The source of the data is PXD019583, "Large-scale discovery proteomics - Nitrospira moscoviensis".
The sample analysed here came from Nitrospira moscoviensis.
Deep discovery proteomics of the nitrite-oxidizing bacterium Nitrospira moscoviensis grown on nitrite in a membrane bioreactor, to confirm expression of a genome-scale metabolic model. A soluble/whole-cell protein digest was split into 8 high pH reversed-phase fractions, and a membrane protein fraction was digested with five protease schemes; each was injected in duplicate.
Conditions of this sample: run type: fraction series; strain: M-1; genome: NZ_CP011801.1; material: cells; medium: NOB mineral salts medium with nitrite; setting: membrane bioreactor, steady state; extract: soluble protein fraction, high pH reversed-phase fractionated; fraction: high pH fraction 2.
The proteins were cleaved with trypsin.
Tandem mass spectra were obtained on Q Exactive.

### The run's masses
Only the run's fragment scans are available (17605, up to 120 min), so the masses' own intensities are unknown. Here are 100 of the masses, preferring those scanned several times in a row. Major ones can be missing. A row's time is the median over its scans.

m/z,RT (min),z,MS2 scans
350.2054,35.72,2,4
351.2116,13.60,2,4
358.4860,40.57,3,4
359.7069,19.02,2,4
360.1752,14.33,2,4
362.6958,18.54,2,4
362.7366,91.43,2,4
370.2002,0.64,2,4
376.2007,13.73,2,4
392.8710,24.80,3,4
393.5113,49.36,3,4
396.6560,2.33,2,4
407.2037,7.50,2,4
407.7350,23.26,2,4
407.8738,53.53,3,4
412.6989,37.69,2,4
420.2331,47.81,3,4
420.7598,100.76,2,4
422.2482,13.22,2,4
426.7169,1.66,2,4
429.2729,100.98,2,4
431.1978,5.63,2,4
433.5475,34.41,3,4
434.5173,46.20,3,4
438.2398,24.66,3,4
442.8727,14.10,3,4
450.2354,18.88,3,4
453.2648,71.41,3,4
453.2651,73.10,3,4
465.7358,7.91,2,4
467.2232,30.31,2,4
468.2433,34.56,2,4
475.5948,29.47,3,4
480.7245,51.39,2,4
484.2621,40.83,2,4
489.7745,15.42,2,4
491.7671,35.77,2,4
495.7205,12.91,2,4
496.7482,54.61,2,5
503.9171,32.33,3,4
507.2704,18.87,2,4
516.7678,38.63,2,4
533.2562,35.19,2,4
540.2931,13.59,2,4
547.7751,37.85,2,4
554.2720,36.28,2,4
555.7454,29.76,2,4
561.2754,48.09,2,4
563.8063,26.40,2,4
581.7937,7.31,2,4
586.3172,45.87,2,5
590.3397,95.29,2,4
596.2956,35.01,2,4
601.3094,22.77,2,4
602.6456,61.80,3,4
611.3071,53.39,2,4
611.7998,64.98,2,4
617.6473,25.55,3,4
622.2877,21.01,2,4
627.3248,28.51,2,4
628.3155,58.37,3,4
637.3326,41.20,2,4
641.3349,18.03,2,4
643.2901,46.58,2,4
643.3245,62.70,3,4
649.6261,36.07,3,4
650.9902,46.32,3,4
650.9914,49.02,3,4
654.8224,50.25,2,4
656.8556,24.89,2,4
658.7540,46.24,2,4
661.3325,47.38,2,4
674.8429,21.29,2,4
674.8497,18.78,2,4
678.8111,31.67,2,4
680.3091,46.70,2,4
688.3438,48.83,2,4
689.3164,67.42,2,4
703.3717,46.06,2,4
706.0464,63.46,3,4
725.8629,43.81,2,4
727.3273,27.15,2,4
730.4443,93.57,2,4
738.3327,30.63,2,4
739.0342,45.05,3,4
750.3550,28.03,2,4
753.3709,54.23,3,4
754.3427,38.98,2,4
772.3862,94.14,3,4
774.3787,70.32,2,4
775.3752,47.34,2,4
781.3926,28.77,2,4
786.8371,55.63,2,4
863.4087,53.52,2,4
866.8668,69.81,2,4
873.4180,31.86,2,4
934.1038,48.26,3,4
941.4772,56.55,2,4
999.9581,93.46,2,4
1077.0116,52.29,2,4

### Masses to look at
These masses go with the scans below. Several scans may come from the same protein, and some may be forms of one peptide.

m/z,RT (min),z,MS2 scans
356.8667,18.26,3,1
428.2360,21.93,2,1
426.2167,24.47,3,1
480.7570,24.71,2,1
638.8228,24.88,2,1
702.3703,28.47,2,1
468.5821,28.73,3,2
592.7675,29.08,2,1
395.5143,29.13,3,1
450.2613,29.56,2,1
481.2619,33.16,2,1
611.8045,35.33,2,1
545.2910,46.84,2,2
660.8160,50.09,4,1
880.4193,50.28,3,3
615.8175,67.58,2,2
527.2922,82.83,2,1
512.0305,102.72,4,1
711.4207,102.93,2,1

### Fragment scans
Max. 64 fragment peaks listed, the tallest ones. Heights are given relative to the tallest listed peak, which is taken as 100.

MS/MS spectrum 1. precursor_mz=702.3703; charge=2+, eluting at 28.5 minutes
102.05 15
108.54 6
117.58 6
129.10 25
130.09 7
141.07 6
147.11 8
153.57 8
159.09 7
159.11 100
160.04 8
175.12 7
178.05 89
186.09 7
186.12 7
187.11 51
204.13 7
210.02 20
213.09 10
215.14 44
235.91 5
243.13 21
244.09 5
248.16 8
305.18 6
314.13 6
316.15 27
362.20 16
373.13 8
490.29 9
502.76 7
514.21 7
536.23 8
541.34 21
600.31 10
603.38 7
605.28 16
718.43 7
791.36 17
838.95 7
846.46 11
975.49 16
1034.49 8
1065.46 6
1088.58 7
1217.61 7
Possible peptides:
1. SVELEENLKGTGK, 0.99
Explained peaks:
imm. E 102.05
y1-H2O 129.10
y1-NH3 130.09
y1 147.11
a2 159.11
y2-H2O 186.12
b2 187.11
y2 204.13
y3 305.18
b3 316.15
y4 362.20
int. EEN 373.13
y5 490.29
y11-H2O^2+ 600.31
y6 603.38
y8 846.46
y9 975.49
y10 1088.58
y11 1217.61

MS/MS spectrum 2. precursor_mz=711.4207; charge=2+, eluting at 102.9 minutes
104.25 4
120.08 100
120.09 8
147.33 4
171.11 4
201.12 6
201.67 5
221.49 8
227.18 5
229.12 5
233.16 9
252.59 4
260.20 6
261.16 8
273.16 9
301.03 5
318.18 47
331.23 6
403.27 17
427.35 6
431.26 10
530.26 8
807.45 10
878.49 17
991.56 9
Possible peptides:
1. LGFLIATVEFALK, 0.99
Explained peaks:
imm. F 120.08
b2 171.11
int. TV 201.12
int. LI 227.18
int. VE 229.12
int. FL-CO 233.16
y2 260.20
int. FL 261.16
b3 318.18
y3 331.23
a4 403.27
b4 431.26
y7 807.45
y8 878.49

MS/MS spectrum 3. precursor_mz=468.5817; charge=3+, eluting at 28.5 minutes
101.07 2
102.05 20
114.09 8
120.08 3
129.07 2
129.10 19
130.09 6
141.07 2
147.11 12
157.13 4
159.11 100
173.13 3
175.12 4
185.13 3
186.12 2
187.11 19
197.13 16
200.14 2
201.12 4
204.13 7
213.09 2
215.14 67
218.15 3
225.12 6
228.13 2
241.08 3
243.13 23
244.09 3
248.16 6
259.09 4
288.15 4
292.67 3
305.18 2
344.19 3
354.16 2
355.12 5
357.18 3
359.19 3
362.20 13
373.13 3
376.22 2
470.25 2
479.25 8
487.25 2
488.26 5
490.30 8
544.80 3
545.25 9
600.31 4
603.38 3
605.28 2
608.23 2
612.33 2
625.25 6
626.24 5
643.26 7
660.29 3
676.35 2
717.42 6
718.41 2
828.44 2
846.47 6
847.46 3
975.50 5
Same neutral mass as scan 1, at another charge and at about the same time. The peaks in common include scan 1's y1, y2, y3, y4, y5, y6, y8 and y9.
Possible peptides:
1. SVELEENLKGTGK, 0.99
Explained peaks:
imm. E 102.05
y1-H2O 129.10
y1-NH3 130.09
y1 147.11
a2 159.11
y2-H2O 186.12
b2 187.11
int. NL-CO 200.14
y2 204.13
int. EL-CO 215.14
int. EL-H2O 225.12
int. NL 228.13
int. EE-H2O 241.08
int. EL 243.13
int. EN 244.09
int. EE 259.09
a3 288.15
y3 305.18
y4-H2O 344.19
int. EEN-H2O 355.12
int. ENL 357.18
y4 362.20
int. EEN 373.13
y9-H2O^2+ 479.25
y9^2+ 488.26
y5 490.30
y10^2+ 544.80
y11-H2O^2+ 600.31
y6 603.38
y7 717.42
y8 846.47
y9 975.50

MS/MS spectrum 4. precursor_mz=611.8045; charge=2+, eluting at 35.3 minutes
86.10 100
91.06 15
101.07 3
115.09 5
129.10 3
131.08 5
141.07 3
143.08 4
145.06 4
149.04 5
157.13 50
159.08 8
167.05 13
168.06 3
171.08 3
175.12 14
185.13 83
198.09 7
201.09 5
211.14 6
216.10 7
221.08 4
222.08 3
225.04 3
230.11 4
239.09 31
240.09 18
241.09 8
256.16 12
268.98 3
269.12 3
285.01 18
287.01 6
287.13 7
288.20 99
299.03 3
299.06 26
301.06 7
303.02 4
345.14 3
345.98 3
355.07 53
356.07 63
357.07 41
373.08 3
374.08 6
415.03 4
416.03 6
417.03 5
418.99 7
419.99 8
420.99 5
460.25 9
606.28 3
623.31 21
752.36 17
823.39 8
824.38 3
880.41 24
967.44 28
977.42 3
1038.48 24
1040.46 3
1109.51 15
Possible peptides:
1. IAASGAEYGDIR, 0.99
Explained peaks:
imm. L/I 86.10
int. AA-CO 115.09
int. AS-CO 131.08
int. AS-H2O 141.07
int. AA 143.08
int. SG 145.06
a2 157.13
int. AS 159.08
y1 175.12
b2 185.13
int. ASG-H2O 198.09
int. AE 201.09
int. ASG 216.10
int. AAS 230.11
b3 256.16
int. AASG 287.13
y2 288.20
int. SGAE 345.14
y4 460.25
y5-NH3 606.28
y5 623.31
y6 752.36
y7 823.39
y8 880.41
y9 967.44
y10 1038.48
y11 1109.51

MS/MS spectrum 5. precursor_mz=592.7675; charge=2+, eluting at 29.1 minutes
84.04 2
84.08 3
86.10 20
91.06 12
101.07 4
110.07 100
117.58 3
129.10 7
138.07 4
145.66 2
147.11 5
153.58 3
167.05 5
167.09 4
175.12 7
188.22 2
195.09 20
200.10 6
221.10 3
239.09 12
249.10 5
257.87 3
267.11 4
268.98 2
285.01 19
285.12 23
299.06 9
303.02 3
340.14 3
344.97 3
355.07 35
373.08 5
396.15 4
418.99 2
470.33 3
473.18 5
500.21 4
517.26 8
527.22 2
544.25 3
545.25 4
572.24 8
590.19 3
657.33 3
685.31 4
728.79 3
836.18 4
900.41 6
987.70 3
Possible peptides:
1. HGYDVLSQHE, 0.99
Explained peaks:
imm. E-H2O 84.04
imm. L/I 86.10
imm. Q 101.07
imm. H 110.07
a2 167.09
b2 195.09
y2-H2O 267.11
y2 285.12
b3-H2O 340.14
y3-NH3 396.15
b4 473.18
y4 500.21
a5 544.25
b5 572.24
b8 900.41

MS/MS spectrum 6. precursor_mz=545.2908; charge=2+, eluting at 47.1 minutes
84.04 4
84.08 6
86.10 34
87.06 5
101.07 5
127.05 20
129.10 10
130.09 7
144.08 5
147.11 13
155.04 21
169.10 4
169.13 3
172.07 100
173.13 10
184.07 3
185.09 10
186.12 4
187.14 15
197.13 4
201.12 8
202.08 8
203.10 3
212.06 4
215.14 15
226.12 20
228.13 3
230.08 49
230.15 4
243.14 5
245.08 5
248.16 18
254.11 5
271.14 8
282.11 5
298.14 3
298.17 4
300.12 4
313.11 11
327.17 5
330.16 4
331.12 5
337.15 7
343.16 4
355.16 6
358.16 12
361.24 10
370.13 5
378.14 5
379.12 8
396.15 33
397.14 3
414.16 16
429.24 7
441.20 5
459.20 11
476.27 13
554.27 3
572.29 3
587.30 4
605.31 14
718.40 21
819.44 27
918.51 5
Possible peptides:
1. GNVTLEDLTK, 0.99
Explained peaks:
imm. E-H2O 84.04
imm. K-NH3 84.08
imm. L/I 86.10
imm. N 87.06
y1-H2O 129.10
y1-NH3 130.09
a2 144.08
y1 147.11
b2-NH3 155.04
b2 172.07
int. VT-CO 173.13
int. TL-CO 187.14
int. TL-H2O 197.13
int. VT 201.12
int. TL 215.14
y2-H2O 230.15
a3 243.14
int. ED 245.08
y2 248.16
b3-NH3 254.11
b3 271.14
int. DLT 330.16
b4-NH3 355.16
int. LED 358.16
y3 361.24
int. TLED 459.20
y4 476.27
y5-H2O 587.30
y5 605.31
y6 718.40
y7 819.44
y8 918.51

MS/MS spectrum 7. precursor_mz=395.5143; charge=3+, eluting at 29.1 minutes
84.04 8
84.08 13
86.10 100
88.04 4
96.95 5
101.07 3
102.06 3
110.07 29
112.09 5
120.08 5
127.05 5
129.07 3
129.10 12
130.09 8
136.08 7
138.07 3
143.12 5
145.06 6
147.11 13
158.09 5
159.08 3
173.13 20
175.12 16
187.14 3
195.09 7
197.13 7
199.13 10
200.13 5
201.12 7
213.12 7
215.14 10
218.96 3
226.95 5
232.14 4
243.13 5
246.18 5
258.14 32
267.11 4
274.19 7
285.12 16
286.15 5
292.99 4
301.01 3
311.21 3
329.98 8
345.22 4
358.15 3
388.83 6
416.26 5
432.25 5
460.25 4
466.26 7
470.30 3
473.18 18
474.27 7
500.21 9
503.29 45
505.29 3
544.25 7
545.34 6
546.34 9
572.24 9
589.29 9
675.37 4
The same neutral mass as scan 5, at another charge and at about the same time. The peaks in common include that scan's b2, b4, b5, y2 and y4.
Possible peptides:
1. HGYDVLSQHE, 0.99
Explained peaks:
imm. E-H2O 84.04
imm. L/I 86.10
imm. D 88.04
imm. Q 101.07
imm. E 102.06
imm. H 110.07
imm. Y 136.08
b2 195.09
y2-H2O 267.11
y2 285.12
b3 358.15
b4 473.18
y4 500.21
a5 544.25
b5 572.24

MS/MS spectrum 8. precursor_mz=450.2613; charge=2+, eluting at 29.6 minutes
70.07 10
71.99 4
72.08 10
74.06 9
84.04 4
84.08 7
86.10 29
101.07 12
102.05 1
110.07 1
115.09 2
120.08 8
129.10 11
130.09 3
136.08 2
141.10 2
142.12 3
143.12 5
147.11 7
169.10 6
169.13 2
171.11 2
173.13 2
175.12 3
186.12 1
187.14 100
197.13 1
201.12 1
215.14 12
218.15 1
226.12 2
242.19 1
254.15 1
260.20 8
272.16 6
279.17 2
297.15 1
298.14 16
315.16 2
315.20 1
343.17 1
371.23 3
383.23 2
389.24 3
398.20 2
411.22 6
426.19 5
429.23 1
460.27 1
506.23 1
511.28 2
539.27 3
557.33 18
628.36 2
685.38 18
Possible peptides:
1. TLGAPAELK, 0.99
Explained peaks:
imm. P 70.07
a1 74.06
imm. E-H2O 84.04
imm. K-NH3 84.08
imm. L/I 86.10
imm. E 102.05
y1-H2O 129.10
y1-NH3 130.09
int. AP-CO 141.10
int. LG-CO 143.12
y1 147.11
int. AP 169.10
int. LG 171.11
a2 187.14
b2-H2O 197.13
b2 215.14
int. GAP 226.12
y2-H2O 242.19
b3-H2O 254.15
y2 260.20
b3 272.16
y5^2+ 279.17
int. GAPA 297.15
int. PAE 298.14
y3-H2O 371.23
y3 389.24
int. PAEL 411.22
y4 460.27
b6 511.28
y5 557.33
y6 628.36
y7 685.38

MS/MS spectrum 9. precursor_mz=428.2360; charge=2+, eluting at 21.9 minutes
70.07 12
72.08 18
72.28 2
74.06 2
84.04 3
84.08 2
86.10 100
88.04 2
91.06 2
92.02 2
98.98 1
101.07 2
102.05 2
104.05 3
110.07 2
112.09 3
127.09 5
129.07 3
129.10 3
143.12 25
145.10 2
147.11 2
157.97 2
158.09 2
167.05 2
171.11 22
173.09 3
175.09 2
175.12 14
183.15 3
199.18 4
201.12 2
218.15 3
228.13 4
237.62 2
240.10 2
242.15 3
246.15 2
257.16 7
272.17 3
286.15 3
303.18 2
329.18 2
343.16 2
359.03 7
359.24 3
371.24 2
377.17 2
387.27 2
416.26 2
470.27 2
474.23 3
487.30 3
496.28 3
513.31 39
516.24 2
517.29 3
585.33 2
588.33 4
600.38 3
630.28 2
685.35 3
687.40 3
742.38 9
Possible peptides:
1. LGGDPIQR, 0.99
Explained peaks:
imm. P 70.07
imm. Q-NH3 84.04
imm. L/I 86.10
imm. D 88.04
imm. Q 101.07
imm. R-NH3 112.09
a2 143.12
y1-NH3 158.09
b2 171.11
y1 175.12
b3 228.13
int. IQ 242.15
y4^2+ 257.16
y2-NH3 286.15
y2 303.18
b4 343.16
y3 416.26
y4-NH3 496.28
y4 513.31
y6 685.35
y7 742.38

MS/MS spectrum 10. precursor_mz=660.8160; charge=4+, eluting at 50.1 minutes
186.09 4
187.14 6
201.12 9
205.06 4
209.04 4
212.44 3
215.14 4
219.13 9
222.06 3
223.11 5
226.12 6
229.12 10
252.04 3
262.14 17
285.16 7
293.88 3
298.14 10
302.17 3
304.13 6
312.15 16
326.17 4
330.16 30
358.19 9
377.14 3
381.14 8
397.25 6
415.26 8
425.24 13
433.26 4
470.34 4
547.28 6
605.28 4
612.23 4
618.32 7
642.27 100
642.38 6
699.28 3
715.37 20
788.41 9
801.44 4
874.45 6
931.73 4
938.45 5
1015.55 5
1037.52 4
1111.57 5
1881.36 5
Possible peptides:
1. GSHSNESLSQDSTVVPAEVPAATAER at M+1, 0.60
2. anything else, 0.40
Explained peaks:
y7^2+ 358.19
y5 547.28
b6 612.23
y6 618.32
b7 699.28
y7 715.37
y11 1111.57

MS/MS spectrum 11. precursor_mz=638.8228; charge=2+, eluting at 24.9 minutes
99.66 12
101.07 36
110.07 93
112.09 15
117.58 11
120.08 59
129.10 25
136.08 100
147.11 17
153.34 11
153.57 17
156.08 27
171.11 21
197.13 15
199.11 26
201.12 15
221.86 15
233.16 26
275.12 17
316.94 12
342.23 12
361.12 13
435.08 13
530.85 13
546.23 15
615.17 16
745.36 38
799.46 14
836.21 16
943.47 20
Possible peptides:
1. IGYPTPDEEKK, 0.90
Explained peaks:
y1-H2O 129.10
imm. Y 136.08
y1 147.11
b2 171.11
y6 745.36
y8 943.47

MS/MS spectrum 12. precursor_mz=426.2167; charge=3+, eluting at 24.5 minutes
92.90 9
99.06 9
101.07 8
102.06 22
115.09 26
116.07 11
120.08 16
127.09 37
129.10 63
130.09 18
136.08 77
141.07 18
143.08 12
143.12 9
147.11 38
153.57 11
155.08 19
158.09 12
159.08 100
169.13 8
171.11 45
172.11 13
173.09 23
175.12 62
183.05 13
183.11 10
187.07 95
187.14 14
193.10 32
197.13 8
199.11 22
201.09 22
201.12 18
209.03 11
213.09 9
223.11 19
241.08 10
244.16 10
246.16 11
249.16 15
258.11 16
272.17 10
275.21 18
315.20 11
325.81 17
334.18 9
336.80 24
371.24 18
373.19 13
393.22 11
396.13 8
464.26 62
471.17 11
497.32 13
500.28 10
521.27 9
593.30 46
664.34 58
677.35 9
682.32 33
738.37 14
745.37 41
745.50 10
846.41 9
The same neutral mass as scan 11, in a different charge state and at about the same time. Recurring here: scan 11's b2, y1 and y6.
Possible peptides:
1. IGYPTPDEEKK, 0.99
Explained peaks:
imm. E 102.06
y1-H2O 129.10
y1-NH3 130.09
imm. Y 136.08
a2 143.12
y1 147.11
b2 171.11
y2 275.21
b3 334.18
y6^2+ 373.19
y6 745.37
Apparently also in the isolation window: DAAEAFAR, 2+, precursor 425.70. Ions: y1 175.12, b2 187.07, y2 246.16, b3 258.11, y3 393.22, y4 464.26, y5 593.30, y6 664.34

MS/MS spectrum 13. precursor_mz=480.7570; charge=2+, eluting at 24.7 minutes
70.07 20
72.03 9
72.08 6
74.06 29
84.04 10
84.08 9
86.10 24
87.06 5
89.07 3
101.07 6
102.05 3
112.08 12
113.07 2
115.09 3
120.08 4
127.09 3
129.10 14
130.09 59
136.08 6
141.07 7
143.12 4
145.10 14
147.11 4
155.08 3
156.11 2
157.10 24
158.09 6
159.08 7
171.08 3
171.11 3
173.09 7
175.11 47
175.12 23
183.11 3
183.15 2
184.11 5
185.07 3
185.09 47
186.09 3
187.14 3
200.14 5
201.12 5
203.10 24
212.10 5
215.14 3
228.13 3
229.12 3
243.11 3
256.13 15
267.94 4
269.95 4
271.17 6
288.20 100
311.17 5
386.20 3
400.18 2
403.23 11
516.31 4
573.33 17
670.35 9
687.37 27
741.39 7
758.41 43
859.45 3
Possible peptides:
1. TTANGLDIR, 0.99
Explained peaks:
a1 74.06
imm. L/I 86.10
imm. N 87.06
int. GL-CO 143.12
int. TA-CO 145.10
int. TA-H2O 155.08
y1-NH3 158.09
int. GL 171.11
int. TA 173.09
a2 175.11
y1 175.12
b2-H2O 185.09
int. AN 186.09
int. LD-CO 201.12
b2 203.10
int. LD 229.12
int. ANG 243.11
b3-H2O 256.13
y2-NH3 271.17
y2 288.20
y3-NH3 386.20
int. NGLD 400.18
y3 403.23
y4 516.31
y5 573.33
y6-NH3 670.35
y6 687.37
y7-NH3 741.39
y7 758.41

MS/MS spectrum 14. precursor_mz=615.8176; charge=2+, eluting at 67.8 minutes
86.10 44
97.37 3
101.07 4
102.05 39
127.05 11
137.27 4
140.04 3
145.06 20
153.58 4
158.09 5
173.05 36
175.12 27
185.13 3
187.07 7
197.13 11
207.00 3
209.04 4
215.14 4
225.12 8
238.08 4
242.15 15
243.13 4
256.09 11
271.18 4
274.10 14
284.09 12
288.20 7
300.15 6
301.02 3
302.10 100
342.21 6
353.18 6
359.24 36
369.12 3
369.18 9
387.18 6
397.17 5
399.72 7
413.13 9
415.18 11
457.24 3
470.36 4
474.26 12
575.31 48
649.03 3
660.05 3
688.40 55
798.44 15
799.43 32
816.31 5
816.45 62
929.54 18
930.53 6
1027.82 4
Possible peptides:
1. N[Deamidated]GEIQLTDALR, 0.99
Explained peaks:
imm. L/I 86.10
imm. Q 101.07
imm. E 102.05
a2 145.06
y1-NH3 158.09
b2 173.05
y1 175.12
int. AL 185.13
int. GE 187.07
int. LT-H2O 197.13
int. LT 215.14
int. EI-H2O 225.12
int. IQ 242.15
int. EI 243.13
y2-NH3 271.18
a3 274.10
b3-H2O 284.09
y2 288.20
int. GEI 300.15
b3 302.10
y3-NH3 342.21
y3 359.24
a4 387.18
b4-H2O 397.17
y7-H2O^2+ 399.72
b4 415.18
y4-NH3 457.24
y4 474.26
y5 575.31
y6 688.40
y7-H2O 798.44
y7-NH3 799.43
y7 816.45
y8 929.54

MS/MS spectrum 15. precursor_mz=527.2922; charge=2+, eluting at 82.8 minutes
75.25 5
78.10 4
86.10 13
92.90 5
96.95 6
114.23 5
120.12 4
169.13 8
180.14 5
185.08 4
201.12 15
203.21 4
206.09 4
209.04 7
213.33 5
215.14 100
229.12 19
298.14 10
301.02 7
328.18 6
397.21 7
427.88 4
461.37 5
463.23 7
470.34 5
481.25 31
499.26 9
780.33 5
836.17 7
Possible peptides:
1. DLVESVPVPV, 0.90
Explained peaks:
imm. L/I 86.10
a2 201.12
y2 215.14
b2 229.12
b3 328.18

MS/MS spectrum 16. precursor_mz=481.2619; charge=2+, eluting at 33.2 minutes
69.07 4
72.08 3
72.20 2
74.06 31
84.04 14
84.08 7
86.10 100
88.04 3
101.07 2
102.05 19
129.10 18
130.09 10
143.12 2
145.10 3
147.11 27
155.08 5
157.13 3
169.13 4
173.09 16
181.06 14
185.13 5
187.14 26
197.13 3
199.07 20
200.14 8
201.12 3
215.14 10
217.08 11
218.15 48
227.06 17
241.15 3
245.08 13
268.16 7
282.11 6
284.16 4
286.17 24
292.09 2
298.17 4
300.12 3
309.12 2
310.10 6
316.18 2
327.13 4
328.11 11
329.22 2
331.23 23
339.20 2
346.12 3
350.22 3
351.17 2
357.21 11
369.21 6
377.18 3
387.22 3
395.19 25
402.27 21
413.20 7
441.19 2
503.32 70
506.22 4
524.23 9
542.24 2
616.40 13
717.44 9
Possible peptides:
1. EDTITALAK, 0.99
Explained peaks:
imm. T 74.06
imm. E-H2O 84.04
imm. K-NH3 84.08
imm. L/I 86.10
imm. D 88.04
a1 102.05
y1-H2O 129.10
y1-NH3 130.09
int. TA-CO 145.10
y1 147.11
int. TA-H2O 155.08
int. AL-CO 157.13
int. TA 173.09
int. AL 185.13
int. TI-CO 187.14
int. TI-H2O 197.13
y2-H2O 200.14
y2-NH3 201.12
int. TI 215.14
a2 217.08
y2 218.15
b2-H2O 227.06
b2 245.08
int. ITA-H2O 268.16
int. ITA 286.17
int. TIT-H2O 298.17
int. TIT 316.18
b3-H2O 328.11
y3 331.23
b3 346.12
y7-H2O^2+ 350.22
int. TALA 357.21
int. TITA 387.22
y4 402.27
b4-H2O 441.19
y5 503.32
b5-H2O 542.24
y6 616.40
y7 717.44

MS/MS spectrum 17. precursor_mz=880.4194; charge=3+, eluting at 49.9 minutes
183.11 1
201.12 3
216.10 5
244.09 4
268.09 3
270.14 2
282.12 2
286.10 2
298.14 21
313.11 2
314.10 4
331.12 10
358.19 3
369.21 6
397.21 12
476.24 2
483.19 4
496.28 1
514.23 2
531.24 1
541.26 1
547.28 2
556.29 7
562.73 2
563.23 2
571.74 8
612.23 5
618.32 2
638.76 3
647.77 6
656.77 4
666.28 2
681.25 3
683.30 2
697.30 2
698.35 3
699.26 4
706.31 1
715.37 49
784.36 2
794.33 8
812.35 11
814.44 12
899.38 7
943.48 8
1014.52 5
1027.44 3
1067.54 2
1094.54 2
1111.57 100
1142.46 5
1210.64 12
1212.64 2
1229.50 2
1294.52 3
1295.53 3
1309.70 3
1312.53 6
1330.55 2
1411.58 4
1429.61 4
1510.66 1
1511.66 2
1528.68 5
Possible peptides:
1. GSHSNESLSQDSTVVPAEVPAATAER, 0.99
Explained peaks:
int. SL-H2O 183.11
int. SL 201.12
int. SQ 216.10
int. NE 244.09
b3 282.12
int. PAE 298.14
int. SNE-H2O 313.11
int. SNE 331.12
y7^2+ 358.19
int. VPAE 397.21
y4 476.24
b5 483.19
b10^2+ 514.23
int. PAATAE 541.26
y5 547.28
y11^2+ 556.29
b11-H2O^2+ 562.73
b11-NH3^2+ 563.23
b11^2+ 571.74
b6 612.23
y6 618.32
b13-H2O^2+ 656.77
b7-H2O 681.25
y7-NH3 698.35
b7 699.26
b14-H2O^2+ 706.31
y7 715.37
a8 784.36
b8-H2O 794.33
b8 812.35
y8 814.44
b9 899.38
y9 943.48
y10 1014.52
b10 1027.44
y11-NH3 1094.54
y11 1111.57
b11 1142.46
y12 1210.64
b12 1229.50
y13 1309.70
b13-H2O 1312.53
b13 1330.55
b14-H2O 1411.58
b14 1429.61
b15-H2O 1510.66
b15-NH3 1511.66
b15 1528.68

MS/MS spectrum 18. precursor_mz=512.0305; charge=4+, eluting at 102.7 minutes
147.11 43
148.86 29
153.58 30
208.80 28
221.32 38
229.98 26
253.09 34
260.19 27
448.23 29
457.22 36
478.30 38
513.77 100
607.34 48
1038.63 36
Possible peptides:
1. HDAGDKLGFLIATVEFALK, 0.90
Explained peaks:
y1 147.11
b2 253.09
y2 260.19
y4 478.30
y5 607.34

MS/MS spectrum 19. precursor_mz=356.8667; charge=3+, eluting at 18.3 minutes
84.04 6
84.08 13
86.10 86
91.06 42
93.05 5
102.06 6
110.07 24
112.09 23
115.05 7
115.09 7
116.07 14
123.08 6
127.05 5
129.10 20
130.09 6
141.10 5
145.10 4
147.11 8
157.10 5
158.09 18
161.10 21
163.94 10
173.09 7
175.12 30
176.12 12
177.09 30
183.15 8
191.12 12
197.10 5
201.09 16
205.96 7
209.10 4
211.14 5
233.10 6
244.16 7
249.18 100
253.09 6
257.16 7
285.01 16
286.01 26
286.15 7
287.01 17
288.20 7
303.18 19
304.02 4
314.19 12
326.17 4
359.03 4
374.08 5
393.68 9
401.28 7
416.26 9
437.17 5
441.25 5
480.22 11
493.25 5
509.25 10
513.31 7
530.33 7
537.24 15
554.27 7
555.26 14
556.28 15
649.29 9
Relative to scan 9, the neutral mass is about 213.12 Da heavier. The peaks in common include that scan's y1, y2, y3, y4 and y4^2+. Moved by the same mass: that scan's b3 to 441.25 (b5 here), b4 to 556.28 (b6 here).
Possible peptides:
1. GRLGGDPIQR, 0.99
Explained peaks:
imm. Q-NH3 84.04
imm. L/I 86.10
imm. R-NH3 112.09
y1-NH3 158.09
y1 175.12
b2-NH3 197.10
y4^2+ 257.16
y2-NH3 286.15
y2 303.18
y3 416.26
b5 441.25
y4 513.31
b6 556.28

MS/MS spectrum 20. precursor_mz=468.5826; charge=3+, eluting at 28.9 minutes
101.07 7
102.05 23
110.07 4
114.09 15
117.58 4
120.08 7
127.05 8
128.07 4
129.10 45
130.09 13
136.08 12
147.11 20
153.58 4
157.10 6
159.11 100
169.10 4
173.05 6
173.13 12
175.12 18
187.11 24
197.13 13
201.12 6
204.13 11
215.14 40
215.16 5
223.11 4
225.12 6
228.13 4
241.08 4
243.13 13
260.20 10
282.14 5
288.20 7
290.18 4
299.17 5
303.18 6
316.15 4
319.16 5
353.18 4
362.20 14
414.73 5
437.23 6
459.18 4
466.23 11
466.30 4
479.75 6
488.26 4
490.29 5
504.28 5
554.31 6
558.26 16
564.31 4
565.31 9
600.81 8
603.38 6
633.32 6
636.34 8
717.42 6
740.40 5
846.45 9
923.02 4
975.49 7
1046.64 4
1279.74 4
The same neutral mass as scan 1, in a different charge state and at about the same time. Recurring here: scan 1's b3, y1, y2, y4, y5, y6, y8 and y9.
Possible peptides:
1. SVELEENLKGTGK, 0.99
Explained peaks:
imm. E 102.05
y1-H2O 129.10
y1-NH3 130.09
y1 147.11
a2 159.11
b2-H2O 169.10
b2 187.11
y2 204.13
b3 316.15
y4 362.20
y8-H2O^2+ 414.73
y9-NH3^2+ 479.75
y9^2+ 488.26
y5 490.29
b11^2+ 600.81
y6 603.38
y7 717.42
y8 846.45
y9 975.49

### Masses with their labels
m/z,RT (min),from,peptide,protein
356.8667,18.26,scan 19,GRLGGDPIQR,ppa
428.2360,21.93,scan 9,LGGDPIQR,ppa
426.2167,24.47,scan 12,IGYPTPDEEKK,AAA+ ATPase domain-containing protein (A0A0K2G752)
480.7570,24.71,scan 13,TTANGLDIR,drrA
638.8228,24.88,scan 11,IGYPTPDEEKK,AAA+ ATPase domain-containing protein (A0A0K2G752)
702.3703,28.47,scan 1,SVELEENLKGTGK,galU
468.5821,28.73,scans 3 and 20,SVELEENLKGTGK,galU
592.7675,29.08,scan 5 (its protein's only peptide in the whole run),HGYDVLSQHE,gmd (rests on one peptide)
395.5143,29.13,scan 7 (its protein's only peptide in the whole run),HGYDVLSQHE,gmd (rests on one peptide)
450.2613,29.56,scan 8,TLGAPAELK,drrA
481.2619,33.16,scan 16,EDTITALAK,Putative Tn7-like transposition protein C (A0A0K2G6J0)
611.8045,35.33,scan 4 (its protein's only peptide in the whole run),IAASGAEYGDIR,TldD/PmbA family protein (A0A0K2GK14) (rests on one peptide)
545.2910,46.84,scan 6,GNVTLEDLTK,Putative Tn7-like transposition protein C (A0A0K2G6J0)
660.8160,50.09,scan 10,GSHSNESLSQDSTVVPAEVPAATAER at M+1 (uncertain),"Putative Tn7-like transposition protein C (A0A0K2G6J0), if the peptide is right"
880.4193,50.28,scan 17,GSHSNESLSQDSTVVPAEVPAATAER,Putative Tn7-like transposition protein C (A0A0K2G6J0)
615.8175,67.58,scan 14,N[Deamidated]GEIQLTDALR,galU
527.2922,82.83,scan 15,DLVESVPVPV,AAA+ ATPase domain-containing protein (A0A0K2G752)
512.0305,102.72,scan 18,HDAGDKLGFLIATVEFALK,galU
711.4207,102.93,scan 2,LGFLIATVEFALK,galU

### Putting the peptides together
- Scans 1, 2, 3, 14, 18 and 20: 4 peptides of UTP--glucose-1-phosphate uridylyltransferase (galU, A0A0K2GG59). These scans cover residues 72-84, 226-236 and 254-272 of its 297 residues.
- Scans 6, 16 and 17: 3 peptides of Putative Tn7-like transposition protein C (NITMOv2_0118, A0A0K2G6J0). These scans cover residues 45-53, 401-410 and 461-486 of its 530 residues. Scan 10 may belong here too.
- Scans 8 and 13: 2 peptides of Daunorubicin/doxorubicin resistance ATP-binding protein DrrA (drrA, A0A0K2G7I3). These scans cover residues 217-225 and 261-269 of its 322 residues.
- Scans 9 and 19: 2 peptides of inorganic diphosphatase (ppa, A0A0K2GBL8). These scans cover residues 2-11 of its 228 residues.
- Scans 11, 12 and 15: 2 peptides of AAA+ ATPase domain-containing protein (NITMOv2_0260, A0A0K2G752). These scans cover residues 171-181 and 304-313 of its 313 residues.